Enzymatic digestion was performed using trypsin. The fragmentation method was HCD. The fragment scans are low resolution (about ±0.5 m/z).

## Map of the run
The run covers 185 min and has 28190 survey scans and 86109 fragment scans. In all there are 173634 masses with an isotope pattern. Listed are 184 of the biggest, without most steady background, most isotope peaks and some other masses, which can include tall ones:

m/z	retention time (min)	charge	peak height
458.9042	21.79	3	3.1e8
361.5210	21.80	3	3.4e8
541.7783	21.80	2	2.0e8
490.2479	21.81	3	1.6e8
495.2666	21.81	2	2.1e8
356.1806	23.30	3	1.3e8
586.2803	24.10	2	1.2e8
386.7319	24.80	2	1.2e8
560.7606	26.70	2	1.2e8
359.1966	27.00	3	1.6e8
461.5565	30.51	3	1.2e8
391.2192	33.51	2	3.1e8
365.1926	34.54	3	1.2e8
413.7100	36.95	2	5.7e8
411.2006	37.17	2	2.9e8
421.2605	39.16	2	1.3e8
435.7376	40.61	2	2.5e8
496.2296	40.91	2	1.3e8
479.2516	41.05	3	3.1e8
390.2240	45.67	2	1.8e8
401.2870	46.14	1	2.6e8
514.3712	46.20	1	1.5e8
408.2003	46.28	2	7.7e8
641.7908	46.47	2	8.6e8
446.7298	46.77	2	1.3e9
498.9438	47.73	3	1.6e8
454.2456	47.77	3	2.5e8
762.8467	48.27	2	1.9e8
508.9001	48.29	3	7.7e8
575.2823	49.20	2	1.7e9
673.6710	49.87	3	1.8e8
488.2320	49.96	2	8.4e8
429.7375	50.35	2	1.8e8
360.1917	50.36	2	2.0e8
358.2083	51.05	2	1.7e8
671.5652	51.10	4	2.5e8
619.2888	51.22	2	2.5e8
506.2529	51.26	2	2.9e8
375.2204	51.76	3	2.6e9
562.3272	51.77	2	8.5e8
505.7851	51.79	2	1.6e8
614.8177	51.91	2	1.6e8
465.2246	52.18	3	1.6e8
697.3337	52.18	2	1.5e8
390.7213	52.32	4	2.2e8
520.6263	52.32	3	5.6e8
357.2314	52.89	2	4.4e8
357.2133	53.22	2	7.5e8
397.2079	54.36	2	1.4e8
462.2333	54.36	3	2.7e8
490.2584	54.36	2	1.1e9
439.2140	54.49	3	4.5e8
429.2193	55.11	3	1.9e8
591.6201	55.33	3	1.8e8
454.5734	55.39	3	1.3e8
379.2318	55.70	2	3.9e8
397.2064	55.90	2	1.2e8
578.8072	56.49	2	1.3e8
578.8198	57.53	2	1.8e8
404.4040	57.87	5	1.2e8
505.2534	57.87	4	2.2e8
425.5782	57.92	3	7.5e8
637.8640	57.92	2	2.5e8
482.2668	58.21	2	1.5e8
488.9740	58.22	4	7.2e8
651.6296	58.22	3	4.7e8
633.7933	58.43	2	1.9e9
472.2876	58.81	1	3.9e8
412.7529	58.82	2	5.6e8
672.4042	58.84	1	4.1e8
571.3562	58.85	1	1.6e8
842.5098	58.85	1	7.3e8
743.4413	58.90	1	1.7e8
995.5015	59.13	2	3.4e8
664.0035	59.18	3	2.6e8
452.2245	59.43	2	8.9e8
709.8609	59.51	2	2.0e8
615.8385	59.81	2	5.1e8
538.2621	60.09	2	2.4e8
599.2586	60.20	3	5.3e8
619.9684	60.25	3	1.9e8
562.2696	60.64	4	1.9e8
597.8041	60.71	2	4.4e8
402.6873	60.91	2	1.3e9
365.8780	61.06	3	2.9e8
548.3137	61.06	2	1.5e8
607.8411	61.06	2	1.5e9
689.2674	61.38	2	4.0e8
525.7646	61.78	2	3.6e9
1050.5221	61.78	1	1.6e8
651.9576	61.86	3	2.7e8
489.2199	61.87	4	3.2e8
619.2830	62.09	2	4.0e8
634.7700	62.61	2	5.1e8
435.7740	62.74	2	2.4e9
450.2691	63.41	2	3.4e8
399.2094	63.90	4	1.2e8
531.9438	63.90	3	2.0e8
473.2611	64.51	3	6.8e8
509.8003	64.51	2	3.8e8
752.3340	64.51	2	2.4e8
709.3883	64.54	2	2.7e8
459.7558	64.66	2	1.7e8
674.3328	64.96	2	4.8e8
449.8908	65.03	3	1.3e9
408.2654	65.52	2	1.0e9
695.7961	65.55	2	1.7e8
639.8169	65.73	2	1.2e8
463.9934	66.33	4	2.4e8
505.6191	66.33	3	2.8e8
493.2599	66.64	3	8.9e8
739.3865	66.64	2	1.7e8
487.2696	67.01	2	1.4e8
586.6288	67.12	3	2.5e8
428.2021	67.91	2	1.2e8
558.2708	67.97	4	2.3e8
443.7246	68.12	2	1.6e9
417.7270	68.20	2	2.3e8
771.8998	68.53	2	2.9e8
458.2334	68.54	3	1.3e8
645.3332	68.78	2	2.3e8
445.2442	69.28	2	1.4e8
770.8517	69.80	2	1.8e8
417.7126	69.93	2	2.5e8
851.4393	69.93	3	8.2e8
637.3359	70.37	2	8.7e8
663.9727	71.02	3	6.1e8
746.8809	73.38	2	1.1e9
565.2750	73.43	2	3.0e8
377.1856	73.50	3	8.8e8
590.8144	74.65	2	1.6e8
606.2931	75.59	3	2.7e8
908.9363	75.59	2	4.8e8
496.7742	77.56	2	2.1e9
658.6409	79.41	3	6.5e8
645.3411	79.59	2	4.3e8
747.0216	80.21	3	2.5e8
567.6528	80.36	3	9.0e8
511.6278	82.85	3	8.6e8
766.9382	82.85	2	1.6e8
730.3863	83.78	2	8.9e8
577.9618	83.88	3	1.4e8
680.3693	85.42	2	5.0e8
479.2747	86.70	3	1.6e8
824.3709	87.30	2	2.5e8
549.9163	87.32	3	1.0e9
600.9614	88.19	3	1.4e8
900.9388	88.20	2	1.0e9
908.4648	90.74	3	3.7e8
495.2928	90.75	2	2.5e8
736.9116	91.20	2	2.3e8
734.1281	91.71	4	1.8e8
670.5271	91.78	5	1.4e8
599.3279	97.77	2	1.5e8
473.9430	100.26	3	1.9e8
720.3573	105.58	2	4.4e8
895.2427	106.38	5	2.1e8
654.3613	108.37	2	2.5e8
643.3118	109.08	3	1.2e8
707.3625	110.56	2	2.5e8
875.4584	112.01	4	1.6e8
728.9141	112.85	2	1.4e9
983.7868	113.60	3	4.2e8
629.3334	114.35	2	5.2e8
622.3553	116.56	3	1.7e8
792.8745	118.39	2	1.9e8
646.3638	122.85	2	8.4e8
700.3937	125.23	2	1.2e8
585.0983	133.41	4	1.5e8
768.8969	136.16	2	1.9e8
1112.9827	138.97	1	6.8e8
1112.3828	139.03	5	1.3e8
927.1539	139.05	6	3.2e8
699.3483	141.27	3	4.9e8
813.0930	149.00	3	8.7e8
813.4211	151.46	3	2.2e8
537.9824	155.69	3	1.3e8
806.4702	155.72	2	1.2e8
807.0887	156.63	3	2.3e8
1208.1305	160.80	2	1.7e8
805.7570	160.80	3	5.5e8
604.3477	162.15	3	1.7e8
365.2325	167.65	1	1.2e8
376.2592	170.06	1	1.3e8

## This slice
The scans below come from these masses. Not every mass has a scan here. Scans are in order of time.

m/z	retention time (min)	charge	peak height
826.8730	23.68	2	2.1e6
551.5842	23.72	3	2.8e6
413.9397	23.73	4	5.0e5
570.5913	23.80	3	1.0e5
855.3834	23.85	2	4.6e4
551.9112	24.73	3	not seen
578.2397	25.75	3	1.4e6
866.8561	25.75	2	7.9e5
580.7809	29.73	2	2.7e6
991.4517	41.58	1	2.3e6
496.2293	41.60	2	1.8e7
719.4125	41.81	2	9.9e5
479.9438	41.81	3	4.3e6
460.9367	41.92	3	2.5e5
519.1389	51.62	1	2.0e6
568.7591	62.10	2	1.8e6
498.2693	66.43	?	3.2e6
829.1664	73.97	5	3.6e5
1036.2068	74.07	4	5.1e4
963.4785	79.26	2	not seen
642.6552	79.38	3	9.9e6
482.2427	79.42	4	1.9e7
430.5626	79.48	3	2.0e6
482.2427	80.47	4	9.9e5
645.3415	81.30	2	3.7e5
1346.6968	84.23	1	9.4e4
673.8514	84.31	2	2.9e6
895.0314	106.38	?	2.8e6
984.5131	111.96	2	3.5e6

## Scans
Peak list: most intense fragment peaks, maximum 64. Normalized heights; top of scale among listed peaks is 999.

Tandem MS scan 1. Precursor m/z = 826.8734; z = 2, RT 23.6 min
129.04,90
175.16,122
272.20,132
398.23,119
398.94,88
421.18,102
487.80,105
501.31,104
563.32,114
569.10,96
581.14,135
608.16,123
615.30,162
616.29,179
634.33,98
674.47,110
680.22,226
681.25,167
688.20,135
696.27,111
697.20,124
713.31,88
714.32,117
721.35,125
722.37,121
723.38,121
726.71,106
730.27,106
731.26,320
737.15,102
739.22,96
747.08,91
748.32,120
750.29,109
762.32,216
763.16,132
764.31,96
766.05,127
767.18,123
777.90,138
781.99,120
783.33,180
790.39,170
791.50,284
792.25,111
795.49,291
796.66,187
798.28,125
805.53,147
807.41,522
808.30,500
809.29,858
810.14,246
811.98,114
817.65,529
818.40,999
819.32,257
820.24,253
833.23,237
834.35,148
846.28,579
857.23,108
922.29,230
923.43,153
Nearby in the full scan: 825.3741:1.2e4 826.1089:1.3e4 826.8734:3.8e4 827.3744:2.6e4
Suggested sequence: ARGSEDDDAQAQHPR (99%)
Labelled peaks: 846.28 [b8], 817.65 [precursor-H2O++], 807.41 [y7], 731.26 [b7], 791.50 [y14++], 922.29 [y8], 616.29 [b6], 790.39 [y7-NH3], 923.43 [y8 isotope], 272.20 [y2], 608.16 [y5], 175.16 [y1], 501.31 [b5], 713.31 [y13++ or b7-H2O]

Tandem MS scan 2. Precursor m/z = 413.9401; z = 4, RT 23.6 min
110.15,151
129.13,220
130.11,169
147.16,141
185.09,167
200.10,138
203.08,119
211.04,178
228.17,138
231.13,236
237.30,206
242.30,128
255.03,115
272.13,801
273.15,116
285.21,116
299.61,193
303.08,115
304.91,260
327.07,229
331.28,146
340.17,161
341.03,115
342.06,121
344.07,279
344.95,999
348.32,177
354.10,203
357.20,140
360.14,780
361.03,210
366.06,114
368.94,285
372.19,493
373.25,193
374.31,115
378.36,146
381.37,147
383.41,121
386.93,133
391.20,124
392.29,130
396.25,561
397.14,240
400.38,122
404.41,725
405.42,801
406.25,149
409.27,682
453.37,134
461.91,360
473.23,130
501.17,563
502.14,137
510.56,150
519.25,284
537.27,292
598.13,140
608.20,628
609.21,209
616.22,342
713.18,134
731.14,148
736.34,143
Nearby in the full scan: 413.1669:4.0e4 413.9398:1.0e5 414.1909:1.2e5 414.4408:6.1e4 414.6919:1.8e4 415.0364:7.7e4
Same neutral mass as scan 1, at another charge and at about the same time. The peaks in common include scan 1's b5, b6, y2 and y5.
Suggested sequence: ARGSEDDDAQAQHPR (99%)
Labelled peaks: 272.13 [y2], 404.41 [y7++], 409.27 [y3], 608.20 [y5], 501.17 [b5], 372.19 [b4], 461.91 [y8++], 616.22 [b6], 537.27 [y4], 519.25 [y9++ or y4-H2O], 609.21 [y5 isotope], 354.10 [b4-H2O], 211.04 [b2-NH3], 110.15 [Imm-H], 736.34 [y6], 200.10 [a2], 228.17 [b2], 502.14 [b5 isotope], 713.18 [y13++ or b7-H2O], 473.23 [a5], 391.20 [y3-H2O], 285.21 [b3], 366.06 [b7++]

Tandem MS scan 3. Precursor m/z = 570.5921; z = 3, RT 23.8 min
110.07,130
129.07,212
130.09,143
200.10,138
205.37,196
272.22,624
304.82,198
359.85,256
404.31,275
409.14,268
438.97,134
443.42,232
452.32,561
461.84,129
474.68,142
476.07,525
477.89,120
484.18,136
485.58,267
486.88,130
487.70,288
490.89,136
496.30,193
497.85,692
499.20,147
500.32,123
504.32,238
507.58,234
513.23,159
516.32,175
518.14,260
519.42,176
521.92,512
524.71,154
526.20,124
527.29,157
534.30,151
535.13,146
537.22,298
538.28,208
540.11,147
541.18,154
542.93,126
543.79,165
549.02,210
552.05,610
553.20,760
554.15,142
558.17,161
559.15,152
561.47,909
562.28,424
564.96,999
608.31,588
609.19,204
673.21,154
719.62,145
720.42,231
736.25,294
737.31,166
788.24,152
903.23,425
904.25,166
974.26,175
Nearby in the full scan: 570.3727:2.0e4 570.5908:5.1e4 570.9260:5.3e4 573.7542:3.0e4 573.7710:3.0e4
Against scan 1, this peptide measures about 57.02 Da heavier. Recurring here: that scan's y2 and y5. Shifted by that mass: scan 1's b5 to 558.17, b6 to 673.21, b7 to 788.24, b8 to 903.23.
Suggested sequence: (+57.02)-ARGSEDDDAQAQHPR (55%) / ARGSE(+57.02)DDDAQAQHPR (15%)
Positional isomers that this scan does not fully resolve.
Labelled peaks under the best match: 564.96 [precursor-H2O+++], 272.22 [y2], 552.05 [b10++], 608.31 [y5], 452.32 [b8++], 476.07 [y13+++], 903.23 [b8], 537.22 [y4], 736.25 [y6], 487.70 [b9++], 404.31 [y7++], 409.14 [y3], 129.07 [b1], 609.19 [y5 isotope], 304.82 [y5++], 519.42 [y9++], 974.26 [b9], 904.25 [b8 isotope], 737.31 [y6 isotope], 558.17 [b5], 673.21 [b6], 541.18 [b5-NH3], 788.24 [b7], 540.11 [b5-H2O], 110.07 [Imm-H], 461.84 [y8++]

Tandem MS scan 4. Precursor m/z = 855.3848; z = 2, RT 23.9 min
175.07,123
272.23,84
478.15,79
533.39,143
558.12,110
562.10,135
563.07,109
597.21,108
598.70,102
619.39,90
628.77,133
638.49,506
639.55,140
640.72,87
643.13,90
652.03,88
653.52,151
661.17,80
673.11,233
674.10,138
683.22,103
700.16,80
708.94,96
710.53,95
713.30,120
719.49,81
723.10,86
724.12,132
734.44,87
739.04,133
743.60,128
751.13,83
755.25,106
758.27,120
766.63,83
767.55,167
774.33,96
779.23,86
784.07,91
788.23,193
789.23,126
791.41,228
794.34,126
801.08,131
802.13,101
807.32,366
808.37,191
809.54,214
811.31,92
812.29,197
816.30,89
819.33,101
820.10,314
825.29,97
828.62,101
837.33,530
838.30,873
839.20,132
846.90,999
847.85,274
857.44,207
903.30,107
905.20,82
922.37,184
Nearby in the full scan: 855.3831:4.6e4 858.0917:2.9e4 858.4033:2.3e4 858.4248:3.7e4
Suggested sequence: (+57.02)-ARGSEDDDAQAQHPR (30%)
Labelled peaks: 807.32 [y7], 673.11 [b6], 791.41 [y14++], 788.23 [b7], 808.37 [y7 isotope], 922.37 [y8], 789.23 [b7 isotope], 175.07 [y1], 713.30 [y13++], 558.12 [b5], 903.30 [b8], 272.23 [y2]

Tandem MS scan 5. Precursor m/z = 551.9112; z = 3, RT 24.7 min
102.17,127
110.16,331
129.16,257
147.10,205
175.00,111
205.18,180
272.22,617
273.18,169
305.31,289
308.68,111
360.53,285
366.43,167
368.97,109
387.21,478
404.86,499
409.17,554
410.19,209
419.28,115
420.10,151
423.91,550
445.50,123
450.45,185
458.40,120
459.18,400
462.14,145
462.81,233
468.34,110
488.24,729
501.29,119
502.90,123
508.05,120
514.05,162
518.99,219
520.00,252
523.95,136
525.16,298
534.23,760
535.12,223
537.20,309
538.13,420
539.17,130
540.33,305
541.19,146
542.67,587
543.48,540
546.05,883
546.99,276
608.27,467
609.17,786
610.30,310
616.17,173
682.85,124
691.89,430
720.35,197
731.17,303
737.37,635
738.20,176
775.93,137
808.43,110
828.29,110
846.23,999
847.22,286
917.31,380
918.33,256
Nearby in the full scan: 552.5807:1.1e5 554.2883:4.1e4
Against scan 1, this peptide measures about 0.98 Da heavier. Recurring here: scan 1's b5, b6, b7, b8, y1 and y2.
Suggested sequence: ARGSEDDDAQAQ(+0.98)HPR (80%) / ARGSEDDDAQ(+0.98)AQHPR (15%)
Positional isomers that this scan does not fully resolve.
Labelled peaks under the best match: 846.23 [b8], 546.05 [precursor-H2O+++], 609.17 [y5], 737.37 [y6], 272.22 [y2], 409.17 [y3], 423.91 [b8++], 404.86 [y7++], 691.89 [b13++], 538.13 [y4], 459.18 [b9++], 917.31 [b9], 110.16 [Imm-H], 610.30 [y5 isotope], 731.17 [b7], 305.31 [y5++], 847.22 [b8 isotope], 918.33 [b9 isotope], 410.19 [y3 isotope], 720.35 [y6-NH3], 205.18 [y3++], 738.20 [y6 isotope], 616.17 [b6], 366.43 [b7++], 462.14 [y8++], 539.17 [y4 isotope], 682.85 [b13-H2O++], 501.29 [b5], 175.00 [y1], 308.68 [b6++ or y8+++], 808.43 [y7]

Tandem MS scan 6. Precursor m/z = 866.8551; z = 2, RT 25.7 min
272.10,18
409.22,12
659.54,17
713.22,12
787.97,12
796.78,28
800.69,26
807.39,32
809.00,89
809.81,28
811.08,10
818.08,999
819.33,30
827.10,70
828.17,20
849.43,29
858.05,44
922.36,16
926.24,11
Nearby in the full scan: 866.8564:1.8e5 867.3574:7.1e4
Compared with scan 1, this peptide measures about 79.96 Da heavier. Recurring here: that scan's y2 and y7. Shifted by that mass: scan 1's b8 to 926.24.
Suggested sequence: ARGS(+79.97)EDDDAQAQHPR (75%)
Labelled peaks: 818.08 [precursor-H3PO4++], 807.39 [y7], 272.10 [y2], 409.22 [y3], 713.22 [b7-H3PO4], 926.24 [b8]

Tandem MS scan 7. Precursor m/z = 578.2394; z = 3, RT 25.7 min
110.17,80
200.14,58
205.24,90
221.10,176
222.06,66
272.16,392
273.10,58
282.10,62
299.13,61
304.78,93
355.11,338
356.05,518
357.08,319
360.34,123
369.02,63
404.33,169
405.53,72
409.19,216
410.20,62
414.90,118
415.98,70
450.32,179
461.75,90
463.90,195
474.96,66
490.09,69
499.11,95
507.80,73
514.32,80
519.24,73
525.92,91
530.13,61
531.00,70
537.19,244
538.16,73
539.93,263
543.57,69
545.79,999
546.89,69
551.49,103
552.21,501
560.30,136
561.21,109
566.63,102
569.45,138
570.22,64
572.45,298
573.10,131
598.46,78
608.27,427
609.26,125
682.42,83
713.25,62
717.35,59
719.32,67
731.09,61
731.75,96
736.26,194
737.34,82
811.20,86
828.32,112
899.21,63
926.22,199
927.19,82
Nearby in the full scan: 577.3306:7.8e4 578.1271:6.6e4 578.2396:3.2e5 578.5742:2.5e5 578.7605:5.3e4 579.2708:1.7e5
Against scan 1, this peptide measures about 79.96 Da heavier. Recurring here: that scan's y2 and y5. Shifted by that mass: scan 1's b7 to 811.20, b8 to 926.22.
Suggested sequence: ARGS(+79.97)EDDDAQAQHPR (90%)
Labelled peaks: 545.79 [precursor-H3PO4+++], 608.27 [y5], 272.16 [y2], 572.45 [precursor-H2O+++], 537.19 [y4], 409.19 [y3], 926.22 [b8], 463.90 [b8++], 736.26 [y6], 450.32 [b9-H3PO4++], 404.33 [y7++], 609.26 [y5 isotope], 414.90 [b8-H3PO4++], 828.32 [b8-H3PO4], 731.75 [b13++], 499.11 [b9++], 304.78 [y5++], 205.24 [y3++], 461.75 [y8++], 811.20 [b7], 682.42 [b13-H3PO4++], 927.19 [b8 isotope], 737.34 [y6 isotope], 514.32 [b10-H3PO4++], 110.17 [Imm-H], 538.16 [y4 isotope], 490.09 [b9-H2O++], 719.32 [y6-NH3], 899.21 [b9-H3PO4], 713.25 [b7-H3PO4], 410.20 [y3 isotope], 200.14 [a2]

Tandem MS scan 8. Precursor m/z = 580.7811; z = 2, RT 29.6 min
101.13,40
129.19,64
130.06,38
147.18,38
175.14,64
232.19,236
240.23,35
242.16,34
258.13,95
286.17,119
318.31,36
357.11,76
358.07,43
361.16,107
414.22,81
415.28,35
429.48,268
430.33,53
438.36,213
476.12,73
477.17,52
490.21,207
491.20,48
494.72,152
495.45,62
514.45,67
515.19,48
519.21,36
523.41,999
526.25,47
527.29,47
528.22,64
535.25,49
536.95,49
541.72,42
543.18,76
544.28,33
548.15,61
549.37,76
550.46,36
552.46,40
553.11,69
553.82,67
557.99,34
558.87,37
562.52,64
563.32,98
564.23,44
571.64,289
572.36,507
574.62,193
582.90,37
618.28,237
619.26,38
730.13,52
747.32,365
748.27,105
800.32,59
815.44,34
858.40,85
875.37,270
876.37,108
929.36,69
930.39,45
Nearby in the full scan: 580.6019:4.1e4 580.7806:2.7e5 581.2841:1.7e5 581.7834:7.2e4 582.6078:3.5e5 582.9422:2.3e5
Suggested sequence: DGLQEKEEGR (99%)
Labelled peaks: 523.41 [y9++], 747.32 [y6], 571.64 [precursor-H2O++], 875.37 [y7], 618.28 [y5], 232.19 [y2], 438.36 [y7++], 490.21 [y4], 494.72 [y8++], 286.17 [b3], 876.37 [y7 isotope], 361.16 [y3], 748.27 [y6 isotope], 258.13 [a3], 858.40 [y7-NH3], 414.22 [b4], 543.18 [b5], 929.36 [b8], 175.14 [y1], 800.32 [b7], 491.20 [y4 isotope], 515.19 [a5], 526.25 [b5-NH3], 930.39 [b8 isotope], 619.26 [y5 isotope], 544.28 [b5 isotope]

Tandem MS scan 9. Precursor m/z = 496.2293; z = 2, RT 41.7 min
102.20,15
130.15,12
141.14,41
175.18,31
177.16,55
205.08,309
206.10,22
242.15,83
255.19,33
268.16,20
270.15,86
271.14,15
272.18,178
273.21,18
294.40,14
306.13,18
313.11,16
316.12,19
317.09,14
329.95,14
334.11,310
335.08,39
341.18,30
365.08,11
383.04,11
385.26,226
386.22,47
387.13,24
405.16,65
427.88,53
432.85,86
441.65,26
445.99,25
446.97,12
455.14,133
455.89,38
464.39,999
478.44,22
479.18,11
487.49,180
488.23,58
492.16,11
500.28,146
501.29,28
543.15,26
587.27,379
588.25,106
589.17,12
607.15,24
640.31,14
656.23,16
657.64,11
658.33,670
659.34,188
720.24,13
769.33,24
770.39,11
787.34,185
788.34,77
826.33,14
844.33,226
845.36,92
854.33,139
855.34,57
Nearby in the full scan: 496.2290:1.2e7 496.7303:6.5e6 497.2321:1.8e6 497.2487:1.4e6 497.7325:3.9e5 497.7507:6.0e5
Suggested sequence: M(+15.99)GEASDLPR (99%)
Labelled peaks: 658.33 [y6], 587.27 [y5], 334.11 [b3], 205.08 [b2], 385.26 [y3], 844.33 [y8], 659.34 [y6 isotope], 787.34 [y7], 487.49 [precursor-H2O++], 272.18 [y2], 500.28 [y4], 588.25 [y5 isotope], 845.36 [y8 isotope], 788.34 [y7 isotope], 405.16 [b4], 177.16 [a2], 386.22 [y3 isotope], 255.19 [y2-NH3], 175.18 [y1], 501.29 [y4 isotope], 769.33 [y7-H2O], 607.15 [b6], 492.16 [b5]

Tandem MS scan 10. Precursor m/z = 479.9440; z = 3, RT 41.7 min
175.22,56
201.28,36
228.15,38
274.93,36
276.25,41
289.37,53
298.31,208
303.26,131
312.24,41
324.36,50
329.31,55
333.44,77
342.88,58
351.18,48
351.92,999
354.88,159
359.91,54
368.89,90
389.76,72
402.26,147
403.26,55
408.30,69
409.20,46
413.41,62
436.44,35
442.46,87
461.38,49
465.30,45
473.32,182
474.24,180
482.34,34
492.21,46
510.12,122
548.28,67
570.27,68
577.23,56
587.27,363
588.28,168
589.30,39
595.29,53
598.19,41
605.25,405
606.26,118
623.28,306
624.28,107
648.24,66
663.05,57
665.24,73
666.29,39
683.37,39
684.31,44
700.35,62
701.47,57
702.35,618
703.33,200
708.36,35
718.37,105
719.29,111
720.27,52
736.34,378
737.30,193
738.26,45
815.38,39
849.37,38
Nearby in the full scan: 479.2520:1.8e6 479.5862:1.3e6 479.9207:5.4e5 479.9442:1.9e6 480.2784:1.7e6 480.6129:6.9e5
Suggested sequence: LSAHTILPGSK(+57.02)TR (75%)
Labelled peaks: 351.92 [y6++], 702.35 [y6], 605.25 [y5], 736.34 [b7], 587.27 [y5-H2O], 623.28 [b6], 703.33 [y6 isotope], 737.30 [b7 isotope], 303.26 [y5++ or b6-H2O++], 510.12 [b5], 606.26 [y5 isotope], 624.28 [b6 isotope], 718.37 [b7-H2O], 368.89 [b7++], 442.46 [y12+++], 548.28 [y4], 492.21 [b5-H2O], 312.24 [b6++]

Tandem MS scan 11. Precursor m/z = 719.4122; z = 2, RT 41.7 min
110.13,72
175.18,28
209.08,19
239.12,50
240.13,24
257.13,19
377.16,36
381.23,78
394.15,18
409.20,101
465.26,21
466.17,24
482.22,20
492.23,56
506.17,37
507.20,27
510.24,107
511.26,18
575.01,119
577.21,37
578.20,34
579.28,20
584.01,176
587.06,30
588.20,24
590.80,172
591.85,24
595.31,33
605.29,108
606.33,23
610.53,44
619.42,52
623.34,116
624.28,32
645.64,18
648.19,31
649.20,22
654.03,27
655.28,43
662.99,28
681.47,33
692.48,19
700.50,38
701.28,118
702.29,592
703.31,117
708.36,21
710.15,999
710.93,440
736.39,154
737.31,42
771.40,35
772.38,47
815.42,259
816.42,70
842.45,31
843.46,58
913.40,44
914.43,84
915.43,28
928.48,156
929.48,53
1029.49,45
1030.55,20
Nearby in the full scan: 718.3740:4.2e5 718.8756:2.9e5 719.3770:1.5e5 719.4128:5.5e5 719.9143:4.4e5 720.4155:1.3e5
Suggested sequence: LSAHTILPGSK(+57.02)TR (70%)
Labelled peaks: 710.15 [precursor-H2O++], 702.29 [y6], 815.42 [y7], 584.01 [y10++], 928.48 [y8], 736.39 [b7], 575.01 [y10-H2O++], 703.31 [y6 isotope], 623.34 [b6], 605.29 [y5], 510.24 [b5], 409.20 [b4], 381.23 [a4], 110.13 [Imm-H], 816.42 [y7 isotope], 492.23 [b5-H2O], 929.48 [y8 isotope], 619.42 [y11++], 1029.49 [y9], 737.31 [b7 isotope], 595.31 [a6], 624.28 [b6 isotope], 662.99 [y12++], 175.18 [y1], 606.33 [y5 isotope], 708.36 [a7], 482.22 [a5], 1030.55 [y9 isotope], 511.26 [b5 isotope]

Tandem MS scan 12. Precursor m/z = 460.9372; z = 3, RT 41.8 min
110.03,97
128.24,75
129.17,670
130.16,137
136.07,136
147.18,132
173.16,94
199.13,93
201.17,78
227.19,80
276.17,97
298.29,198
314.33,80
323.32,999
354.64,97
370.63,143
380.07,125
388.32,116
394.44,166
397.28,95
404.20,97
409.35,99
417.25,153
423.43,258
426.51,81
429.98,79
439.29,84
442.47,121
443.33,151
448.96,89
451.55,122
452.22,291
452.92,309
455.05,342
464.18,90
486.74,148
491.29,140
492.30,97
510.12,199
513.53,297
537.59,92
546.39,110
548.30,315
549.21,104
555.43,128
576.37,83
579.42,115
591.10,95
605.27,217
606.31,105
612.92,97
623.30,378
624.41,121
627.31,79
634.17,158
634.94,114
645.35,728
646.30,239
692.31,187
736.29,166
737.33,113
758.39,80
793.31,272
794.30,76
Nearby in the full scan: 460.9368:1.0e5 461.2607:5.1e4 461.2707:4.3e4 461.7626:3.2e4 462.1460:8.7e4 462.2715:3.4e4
Suggested sequence: LSAHTILPGSKTR (99%)
Labelled peaks: 323.32 [y6++], 645.35 [y6], 623.30 [b6], 455.05 [precursor-H2O+++], 548.30 [y5], 646.30 [y6 isotope], 605.27 [b6-H2O], 417.25 [b8++], 486.74 [y9++], 491.29 [y4], 555.43 [y10++], 624.41 [b6 isotope], 606.31 [b6-H2O isotope], 549.21 [y5 isotope], 276.17 [y2], 110.03 [Imm-H], 404.20 [y3], 591.10 [y11++], 758.39 [y7], 627.31 [y6-H2O], 201.17 [b2]

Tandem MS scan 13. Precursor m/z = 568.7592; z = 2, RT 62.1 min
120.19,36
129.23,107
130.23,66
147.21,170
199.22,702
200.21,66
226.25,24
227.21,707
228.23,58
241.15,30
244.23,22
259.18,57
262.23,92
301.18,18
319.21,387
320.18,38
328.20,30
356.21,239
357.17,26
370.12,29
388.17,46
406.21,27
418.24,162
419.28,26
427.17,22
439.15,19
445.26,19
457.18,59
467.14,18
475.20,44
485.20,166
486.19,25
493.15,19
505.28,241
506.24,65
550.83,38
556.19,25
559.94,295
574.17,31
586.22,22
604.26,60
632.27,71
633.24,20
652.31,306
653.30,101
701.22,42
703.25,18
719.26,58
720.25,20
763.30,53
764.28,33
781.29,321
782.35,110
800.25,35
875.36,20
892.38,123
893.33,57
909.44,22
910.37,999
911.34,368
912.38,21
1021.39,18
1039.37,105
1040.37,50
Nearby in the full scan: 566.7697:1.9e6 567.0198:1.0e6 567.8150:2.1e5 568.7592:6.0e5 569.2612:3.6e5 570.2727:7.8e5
Suggested sequence: PEEEFSVGDK (99%)
Labelled peaks: 910.37 [y8], 227.21 [b2], 199.22 [a2], 319.21 [y3], 911.34 [y8 isotope], 781.29 [y7], 652.31 [y6], 559.94 [precursor-H2O++], 505.28 [y5], 356.21 [b3], 147.21 [y1], 485.20 [b4], 418.24 [y4], 892.38 [y8-H2O], 782.35 [y7 isotope], 129.23 [y1-H2O], 1039.37 [y9], 653.30 [y6 isotope], 262.23 [y2], 632.27 [b5], 506.24 [y5 isotope], 604.26 [a5], 457.18 [a4], 719.26 [b6], 763.30 [y7-H2O], 1040.37 [y9 isotope], 701.22 [b6-H2O], 120.19 [Imm-F], 800.25 [b7-H2O], 328.20 [a3], 419.28 [y4 isotope], 357.17 [b3 isotope], 486.19 [b4 isotope], 633.24 [b5 isotope], 875.36 [b8], 720.25 [b6 isotope], 467.14 [b4-H2O]

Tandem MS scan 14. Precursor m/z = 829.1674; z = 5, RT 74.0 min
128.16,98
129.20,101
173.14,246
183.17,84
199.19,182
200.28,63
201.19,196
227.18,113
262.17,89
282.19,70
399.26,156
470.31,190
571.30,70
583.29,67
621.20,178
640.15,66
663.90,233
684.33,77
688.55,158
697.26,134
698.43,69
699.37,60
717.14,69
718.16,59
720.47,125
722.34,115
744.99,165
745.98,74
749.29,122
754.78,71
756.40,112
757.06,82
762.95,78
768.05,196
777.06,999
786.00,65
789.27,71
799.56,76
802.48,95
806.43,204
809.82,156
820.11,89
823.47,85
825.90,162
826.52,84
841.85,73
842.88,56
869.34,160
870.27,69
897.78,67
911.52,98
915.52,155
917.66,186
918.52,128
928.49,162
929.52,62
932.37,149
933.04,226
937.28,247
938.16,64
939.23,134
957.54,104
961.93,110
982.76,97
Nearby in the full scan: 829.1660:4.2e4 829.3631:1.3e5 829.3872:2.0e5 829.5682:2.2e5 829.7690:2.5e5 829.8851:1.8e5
Suggested sequence: VTVSS(+79.97)DHEEVDNPEEKPEEEKEEVIDDQENLAHSR (40%) / VTVS(+79.97)SDHEEVDNPEEKPEEEKEEVIDDQENLAHSR (35%)
Positional isomers that this scan does not fully resolve.
Labelled peaks under the best match: 173.14 [a2], 806.43 [b7], 201.19 [b2], 470.31 [y4], 917.66 [y23+++], 399.26 [y3], 262.17 [y2], 826.52 [y7], 183.17 [b2-H2O], 282.19 [b3-H2O], 571.30 [b6-H3PO4], 583.29 [y5]

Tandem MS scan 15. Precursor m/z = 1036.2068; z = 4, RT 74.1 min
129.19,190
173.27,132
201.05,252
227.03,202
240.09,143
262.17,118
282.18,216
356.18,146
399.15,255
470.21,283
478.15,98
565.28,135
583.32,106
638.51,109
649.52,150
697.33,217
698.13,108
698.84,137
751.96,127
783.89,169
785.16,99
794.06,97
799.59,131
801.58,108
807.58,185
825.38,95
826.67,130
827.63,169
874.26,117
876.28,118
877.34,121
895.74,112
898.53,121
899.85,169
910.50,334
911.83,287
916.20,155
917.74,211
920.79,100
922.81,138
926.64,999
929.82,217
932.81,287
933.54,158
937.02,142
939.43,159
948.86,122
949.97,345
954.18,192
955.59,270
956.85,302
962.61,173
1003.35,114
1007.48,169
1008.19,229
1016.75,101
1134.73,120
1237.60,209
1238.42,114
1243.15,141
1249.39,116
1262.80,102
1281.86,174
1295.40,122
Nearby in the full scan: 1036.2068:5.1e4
Suggested sequence: VTVSS(+79.97)DHEEVDNPEEKPEEEKEEVIDDQENLAHSR (40%) / VTVS(+79.97)SDHEEVDNPEEKPEEEKEEVIDDQENLAHSR (40%)
Positional isomers that this scan does not fully resolve.
Labelled peaks under the best match: 956.85 [y16++], 470.21 [y4], 399.15 [y3], 201.05 [b2], 697.33 [y6], 282.18 [b3-H2O], 698.84 [y12++], 565.28 [y5-H2O], 262.17 [y2], 874.26 [b15++], 583.32 [y5], 1262.80 [y21++], 825.38 [b15-H3PO4++]

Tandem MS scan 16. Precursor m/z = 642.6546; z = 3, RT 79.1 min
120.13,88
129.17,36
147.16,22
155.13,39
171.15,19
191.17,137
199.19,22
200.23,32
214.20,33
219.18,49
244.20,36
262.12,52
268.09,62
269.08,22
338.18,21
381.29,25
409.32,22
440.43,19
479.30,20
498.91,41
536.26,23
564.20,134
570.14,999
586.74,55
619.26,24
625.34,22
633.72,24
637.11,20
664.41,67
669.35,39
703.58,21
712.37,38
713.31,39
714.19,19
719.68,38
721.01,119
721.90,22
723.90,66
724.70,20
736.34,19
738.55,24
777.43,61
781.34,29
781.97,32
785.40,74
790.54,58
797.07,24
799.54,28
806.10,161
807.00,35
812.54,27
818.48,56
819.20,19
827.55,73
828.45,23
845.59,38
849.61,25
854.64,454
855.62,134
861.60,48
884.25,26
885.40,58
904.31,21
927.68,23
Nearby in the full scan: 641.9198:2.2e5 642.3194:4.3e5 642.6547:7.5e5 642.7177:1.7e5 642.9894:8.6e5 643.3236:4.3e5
Suggested sequence: AFPGIISEDFSEKKDDK (99%)
Labelled peaks: 570.14 [y15+++], 854.64 [y15++], 806.10 [y14++], 191.17 [a2], 564.20 [y15-H2O+++], 721.01 [y12++], 120.13 [Imm-F], 664.41 [y11++], 777.43 [y13++], 262.12 [y2], 219.18 [b2], 498.91 [y8++], 147.16 [y1]

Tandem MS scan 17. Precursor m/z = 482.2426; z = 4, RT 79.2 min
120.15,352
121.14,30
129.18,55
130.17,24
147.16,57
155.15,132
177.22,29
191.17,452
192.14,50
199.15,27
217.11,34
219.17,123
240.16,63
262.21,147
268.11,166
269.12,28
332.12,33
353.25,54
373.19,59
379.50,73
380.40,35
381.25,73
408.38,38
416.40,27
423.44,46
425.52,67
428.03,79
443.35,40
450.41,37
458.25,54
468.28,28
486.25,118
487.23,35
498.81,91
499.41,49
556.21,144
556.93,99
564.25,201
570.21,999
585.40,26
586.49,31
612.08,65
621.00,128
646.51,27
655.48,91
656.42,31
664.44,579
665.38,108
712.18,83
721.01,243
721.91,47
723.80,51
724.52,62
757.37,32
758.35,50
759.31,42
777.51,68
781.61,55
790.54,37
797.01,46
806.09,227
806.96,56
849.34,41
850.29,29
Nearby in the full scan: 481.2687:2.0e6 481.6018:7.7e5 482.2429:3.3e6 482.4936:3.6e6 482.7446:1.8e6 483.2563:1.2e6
Same neutral mass as scan 16, in a different charge state and at about the same time. Recurring here: scan 16's y1, y2, y8++, y11++, y12++, y13++, y14++ and y15+++.
Suggested sequence: AFPGIISEDFSEKKDDK (99%)
Labelled peaks: 570.21 [y15+++], 664.44 [y11++], 191.17 [a2], 120.15 [Imm-F], 721.01 [y12++], 806.09 [y14++], 262.21 [y2], 556.21 [y9++], 621.00 [y10++], 219.17 [b2], 486.25 [b5], 498.81 [y8++], 655.48 [y11-H2O++], 777.51 [y13++], 373.19 [b4], 147.16 [y1], 849.34 [y7], 850.29 [y7 isotope], 468.28 [b5-H2O]

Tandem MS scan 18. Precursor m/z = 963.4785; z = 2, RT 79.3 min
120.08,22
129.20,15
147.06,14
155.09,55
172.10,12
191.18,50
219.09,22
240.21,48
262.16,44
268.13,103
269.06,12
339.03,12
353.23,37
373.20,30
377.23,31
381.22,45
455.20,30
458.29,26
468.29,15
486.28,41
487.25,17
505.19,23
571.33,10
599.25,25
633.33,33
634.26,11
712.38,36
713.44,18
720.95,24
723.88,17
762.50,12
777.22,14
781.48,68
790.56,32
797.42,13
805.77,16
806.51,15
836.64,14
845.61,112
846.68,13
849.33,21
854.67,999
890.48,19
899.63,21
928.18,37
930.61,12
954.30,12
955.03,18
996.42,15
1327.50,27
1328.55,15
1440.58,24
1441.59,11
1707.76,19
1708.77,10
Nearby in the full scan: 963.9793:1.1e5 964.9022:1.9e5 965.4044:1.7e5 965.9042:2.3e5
The same neutral mass as scan 16, in a different charge state and at about the same time. The peaks in common include scan 16's b2, y1, y2, y12++ and y15++.
Suggested sequence: AFPGIISEDFSEKKDDK (99%)
Labelled peaks: 854.67 [y15++], 845.61 [y15-H2O++], 191.18 [a2], 262.16 [y2], 486.28 [b5], 928.18 [y16++], 633.33 [y5], 377.23 [y3], 373.20 [b4], 1327.50 [y11], 458.29 [a5], 599.25 [b6], 720.95 [y12++], 1440.58 [y12], 505.19 [y4], 219.09 [b2], 120.08 [Imm-F], 849.33 [y7], 1328.55 [y11 isotope], 147.06 [y1], 797.42 [b8-H2O], 1441.59 [y12 isotope], 634.26 [y5 isotope]

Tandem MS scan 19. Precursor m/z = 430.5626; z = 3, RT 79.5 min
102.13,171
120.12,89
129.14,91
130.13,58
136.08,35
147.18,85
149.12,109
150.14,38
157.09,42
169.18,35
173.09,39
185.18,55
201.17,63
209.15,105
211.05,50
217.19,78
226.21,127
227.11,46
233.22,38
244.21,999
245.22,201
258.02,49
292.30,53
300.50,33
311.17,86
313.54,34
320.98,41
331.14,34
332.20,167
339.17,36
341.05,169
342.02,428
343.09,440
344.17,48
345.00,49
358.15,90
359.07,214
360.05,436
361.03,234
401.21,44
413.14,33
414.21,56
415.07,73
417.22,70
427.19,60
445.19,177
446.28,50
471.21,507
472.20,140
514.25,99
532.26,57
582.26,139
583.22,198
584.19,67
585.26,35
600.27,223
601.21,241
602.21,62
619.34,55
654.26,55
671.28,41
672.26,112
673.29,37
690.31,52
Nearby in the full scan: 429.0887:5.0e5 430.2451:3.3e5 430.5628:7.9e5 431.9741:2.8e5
Suggested sequence: SPFLSSAEGAVPK (99%)
Labelled peaks: 244.21 [y2], 471.21 [y5], 343.09 [y3], 600.27 [y6], 583.22 [y6-NH3], 445.19 [b4], 332.20 [b3], 472.20 [y5 isotope], 672.26 [b7-H2O], 514.25 [b5-H2O], 129.14 [y1-H2O], 120.12 [Imm-F], 147.18 [y1], 584.19 [y6-NH3 isotope], 427.19 [b4-H2O], 532.26 [b5], 185.18 [b2], 619.34 [b6], 690.31 [b7], 446.28 [b4 isotope], 157.09 [a2], 671.28 [y7], 673.29 [b7-H2O isotope]

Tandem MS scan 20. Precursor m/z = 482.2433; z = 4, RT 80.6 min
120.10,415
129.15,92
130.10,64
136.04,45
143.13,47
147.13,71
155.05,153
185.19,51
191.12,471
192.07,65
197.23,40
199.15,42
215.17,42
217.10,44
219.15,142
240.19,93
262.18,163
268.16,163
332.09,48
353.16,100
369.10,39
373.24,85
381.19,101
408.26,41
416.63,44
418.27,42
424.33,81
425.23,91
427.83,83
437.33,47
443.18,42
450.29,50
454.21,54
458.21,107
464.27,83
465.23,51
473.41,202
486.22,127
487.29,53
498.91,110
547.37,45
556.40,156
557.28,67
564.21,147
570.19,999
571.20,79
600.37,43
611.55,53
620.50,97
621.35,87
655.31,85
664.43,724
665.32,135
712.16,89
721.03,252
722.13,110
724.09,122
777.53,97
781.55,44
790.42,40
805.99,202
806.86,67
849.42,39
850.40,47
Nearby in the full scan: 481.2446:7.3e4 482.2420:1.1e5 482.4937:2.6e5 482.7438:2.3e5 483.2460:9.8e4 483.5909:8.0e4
The same neutral mass as scan 18, in a different charge state. Recurring here: that scan's b2, b4, b5, y1, y2, y7 and y12++.
Suggested sequence: AFPGIISEDFSEKKDDK (99%)
Labelled peaks: 570.19 [y15+++], 664.43 [y11++], 191.12 [a2], 120.10 [Imm-F], 721.03 [y12++], 805.99 [y14++], 262.18 [y2], 556.40 [y9++], 219.15 [b2], 486.22 [b5], 498.91 [y8++], 777.53 [y13++], 129.15 [y1-H2O], 425.23 [y7++], 373.24 [b4], 147.13 [y1], 849.42 [y7]

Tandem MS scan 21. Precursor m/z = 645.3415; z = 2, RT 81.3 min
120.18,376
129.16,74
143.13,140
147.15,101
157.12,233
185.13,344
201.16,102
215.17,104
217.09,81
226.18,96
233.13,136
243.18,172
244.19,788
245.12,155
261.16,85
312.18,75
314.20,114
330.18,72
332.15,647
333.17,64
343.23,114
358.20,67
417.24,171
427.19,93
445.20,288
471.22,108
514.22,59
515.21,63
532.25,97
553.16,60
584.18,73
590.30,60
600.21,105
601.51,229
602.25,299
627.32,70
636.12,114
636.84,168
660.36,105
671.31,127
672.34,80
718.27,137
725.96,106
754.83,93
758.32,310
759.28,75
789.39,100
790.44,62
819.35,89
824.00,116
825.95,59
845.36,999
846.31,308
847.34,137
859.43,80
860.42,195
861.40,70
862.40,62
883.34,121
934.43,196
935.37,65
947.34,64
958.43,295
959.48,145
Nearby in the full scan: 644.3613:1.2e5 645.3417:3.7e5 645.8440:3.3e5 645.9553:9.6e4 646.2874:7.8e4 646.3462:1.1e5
Same neutral mass as scan 19, at another charge, but 2 min later. The peaks in common include scan 19's b4, b5, y1, y2, y3, y5, y6 and y7.
Suggested sequence: SPFLSSAEGAVPK (99%)
Labelled peaks: 845.36 [y9], 244.19 [y2], 332.15 [b3], 120.18 [Imm-F], 185.13 [b2], 758.32 [y8], 846.31 [y9 isotope], 958.43 [y10], 445.20 [b4], 157.12 [a2], 417.24 [a4], 959.48 [y10 isotope], 671.31 [y7], 343.23 [y3], 314.20 [b3-H2O], 471.22 [y5], 600.21 [y6], 147.15 [y1], 532.25 [b5], 226.18 [y2-H2O], 427.19 [b4-H2O], 819.35 [b8], 759.28 [y8 isotope], 129.16 [y1-H2O], 947.34 [b10], 515.21 [b5-NH3], 553.16 [y11++], 514.22 [b5-H2O]

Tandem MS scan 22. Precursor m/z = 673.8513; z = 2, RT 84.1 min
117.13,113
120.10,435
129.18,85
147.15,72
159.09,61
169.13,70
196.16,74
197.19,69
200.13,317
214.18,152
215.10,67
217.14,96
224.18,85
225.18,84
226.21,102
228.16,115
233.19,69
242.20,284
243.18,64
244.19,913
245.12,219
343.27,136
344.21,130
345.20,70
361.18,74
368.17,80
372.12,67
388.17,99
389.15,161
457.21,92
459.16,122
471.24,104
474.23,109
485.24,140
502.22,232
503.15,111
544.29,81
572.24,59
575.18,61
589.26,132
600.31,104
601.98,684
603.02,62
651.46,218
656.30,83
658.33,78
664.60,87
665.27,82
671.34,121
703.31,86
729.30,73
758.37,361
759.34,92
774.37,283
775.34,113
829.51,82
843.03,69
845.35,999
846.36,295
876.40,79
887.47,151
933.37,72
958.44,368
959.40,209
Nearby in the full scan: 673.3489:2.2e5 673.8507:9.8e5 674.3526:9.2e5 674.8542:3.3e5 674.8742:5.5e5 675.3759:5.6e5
Relative to scan 21, the neutral mass is about 57.02 Da heavier. Recurring here: that scan's y2, y3, y5, y6, y7, y8, y9 and y10. Moved by the same mass: scan 21's b2 to 242.20, b3 to 389.15, b4 to 502.22, b5 to 589.26, b8 to 876.40.
Suggested sequence: (+57.02)-SPFLSSAEGAVPK (85%)
Labelled peaks: 845.35 [y9], 244.19 [y2], 601.98 [y12++], 120.10 [Imm-F], 958.44 [y10], 758.37 [y8], 846.36 [y9 isotope], 242.20 [b2], 502.22 [b4], 959.40 [y10 isotope], 389.15 [b3], 214.18 [a2], 343.27 [y3], 589.26 [b5], 671.34 [y7], 117.13 [a1], 474.23 [a4], 471.24 [y5], 600.31 [y6], 226.21 [y2-H2O], 759.34 [y8 isotope], 876.40 [b8], 658.33 [b6-H2O], 361.18 [a3], 729.30 [b7-H2O], 147.15 [y1], 933.37 [b9], 372.12 [b3-NH3], 572.24 [b5-NH3]

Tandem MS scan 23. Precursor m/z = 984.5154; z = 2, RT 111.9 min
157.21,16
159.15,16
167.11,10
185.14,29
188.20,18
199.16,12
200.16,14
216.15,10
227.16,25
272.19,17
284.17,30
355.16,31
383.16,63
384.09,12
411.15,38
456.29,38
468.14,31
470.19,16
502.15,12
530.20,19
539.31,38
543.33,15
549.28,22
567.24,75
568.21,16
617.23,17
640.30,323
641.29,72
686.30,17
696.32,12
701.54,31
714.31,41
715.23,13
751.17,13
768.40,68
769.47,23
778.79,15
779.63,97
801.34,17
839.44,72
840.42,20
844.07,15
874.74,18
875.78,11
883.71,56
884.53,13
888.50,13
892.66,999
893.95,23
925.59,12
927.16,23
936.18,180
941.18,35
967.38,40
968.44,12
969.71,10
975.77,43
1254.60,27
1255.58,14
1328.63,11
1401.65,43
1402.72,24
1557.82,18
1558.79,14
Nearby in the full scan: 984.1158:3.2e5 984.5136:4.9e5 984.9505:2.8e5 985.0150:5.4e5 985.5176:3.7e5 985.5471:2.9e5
Suggested sequence: PSPEGVFSSLQAKPSPSPR (99%)
Labelled peaks: 892.66 [y17++], 640.30 [y6], 936.18 [y18++], 779.63 [y15++], 567.24 [b6], 641.29 [y6 isotope], 839.44 [y8], 768.40 [y7], 383.16 [a4], 1401.65 [y13], 714.31 [b7], 967.38 [y9], 411.15 [b4], 456.29 [y4], 539.31 [a6], 468.14 [b5], 701.54 [y13++], 185.14 [b2], 1254.60 [y12], 1402.72 [y13 isotope], 769.47 [y7 isotope], 549.28 [b6-H2O], 840.42 [y8 isotope], 568.21 [b6 isotope], 1255.58 [y12 isotope], 715.23 [b7 isotope], 968.44 [y9 isotope], 1328.63 [b13]

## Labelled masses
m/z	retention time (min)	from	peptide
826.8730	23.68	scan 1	ARGSEDDDAQAQHPR
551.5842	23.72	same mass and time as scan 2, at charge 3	ARGSEDDDAQAQHPR
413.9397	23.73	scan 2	ARGSEDDDAQAQHPR
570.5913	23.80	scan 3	(+57.02)-ARGSEDDDAQAQHPR (uncertain)
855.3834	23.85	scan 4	(+57.02)-ARGSEDDDAQAQHPR (only a guess)
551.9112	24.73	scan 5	ARGSEDDDAQAQ(+0.98)HPR (site uncertain)
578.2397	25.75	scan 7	ARGS(+79.97)EDDDAQAQHPR
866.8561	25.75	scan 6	ARGS(+79.97)EDDDAQAQHPR (uncertain)
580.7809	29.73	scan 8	DGLQEKEEGR
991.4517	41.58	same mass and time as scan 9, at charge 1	M(+15.99)GEASDLPR
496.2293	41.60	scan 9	M(+15.99)GEASDLPR
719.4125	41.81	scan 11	LSAHTILPGSK(+57.02)TR (uncertain)
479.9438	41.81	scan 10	LSAHTILPGSK(+57.02)TR (uncertain)
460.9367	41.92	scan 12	LSAHTILPGSKTR
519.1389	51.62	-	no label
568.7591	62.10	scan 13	PEEEFSVGDK
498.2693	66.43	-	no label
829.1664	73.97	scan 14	VTVSS(+79.97)DHEEVDNPEEKPEEEKEEVIDDQENLAHSR (only a guess)
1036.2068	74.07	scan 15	VTVSS(+79.97)DHEEVDNPEEKPEEEKEEVIDDQENLAHSR (only a guess)
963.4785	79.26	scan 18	AFPGIISEDFSEKKDDK
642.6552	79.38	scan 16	AFPGIISEDFSEKKDDK
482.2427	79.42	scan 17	AFPGIISEDFSEKKDDK
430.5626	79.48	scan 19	SPFLSSAEGAVPK
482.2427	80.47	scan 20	AFPGIISEDFSEKKDDK
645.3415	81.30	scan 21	SPFLSSAEGAVPK
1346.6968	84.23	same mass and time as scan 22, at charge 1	(+57.02)-SPFLSSAEGAVPK
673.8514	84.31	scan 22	(+57.02)-SPFLSSAEGAVPK
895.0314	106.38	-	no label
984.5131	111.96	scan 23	PSPEGVFSSLQAKPSPSPR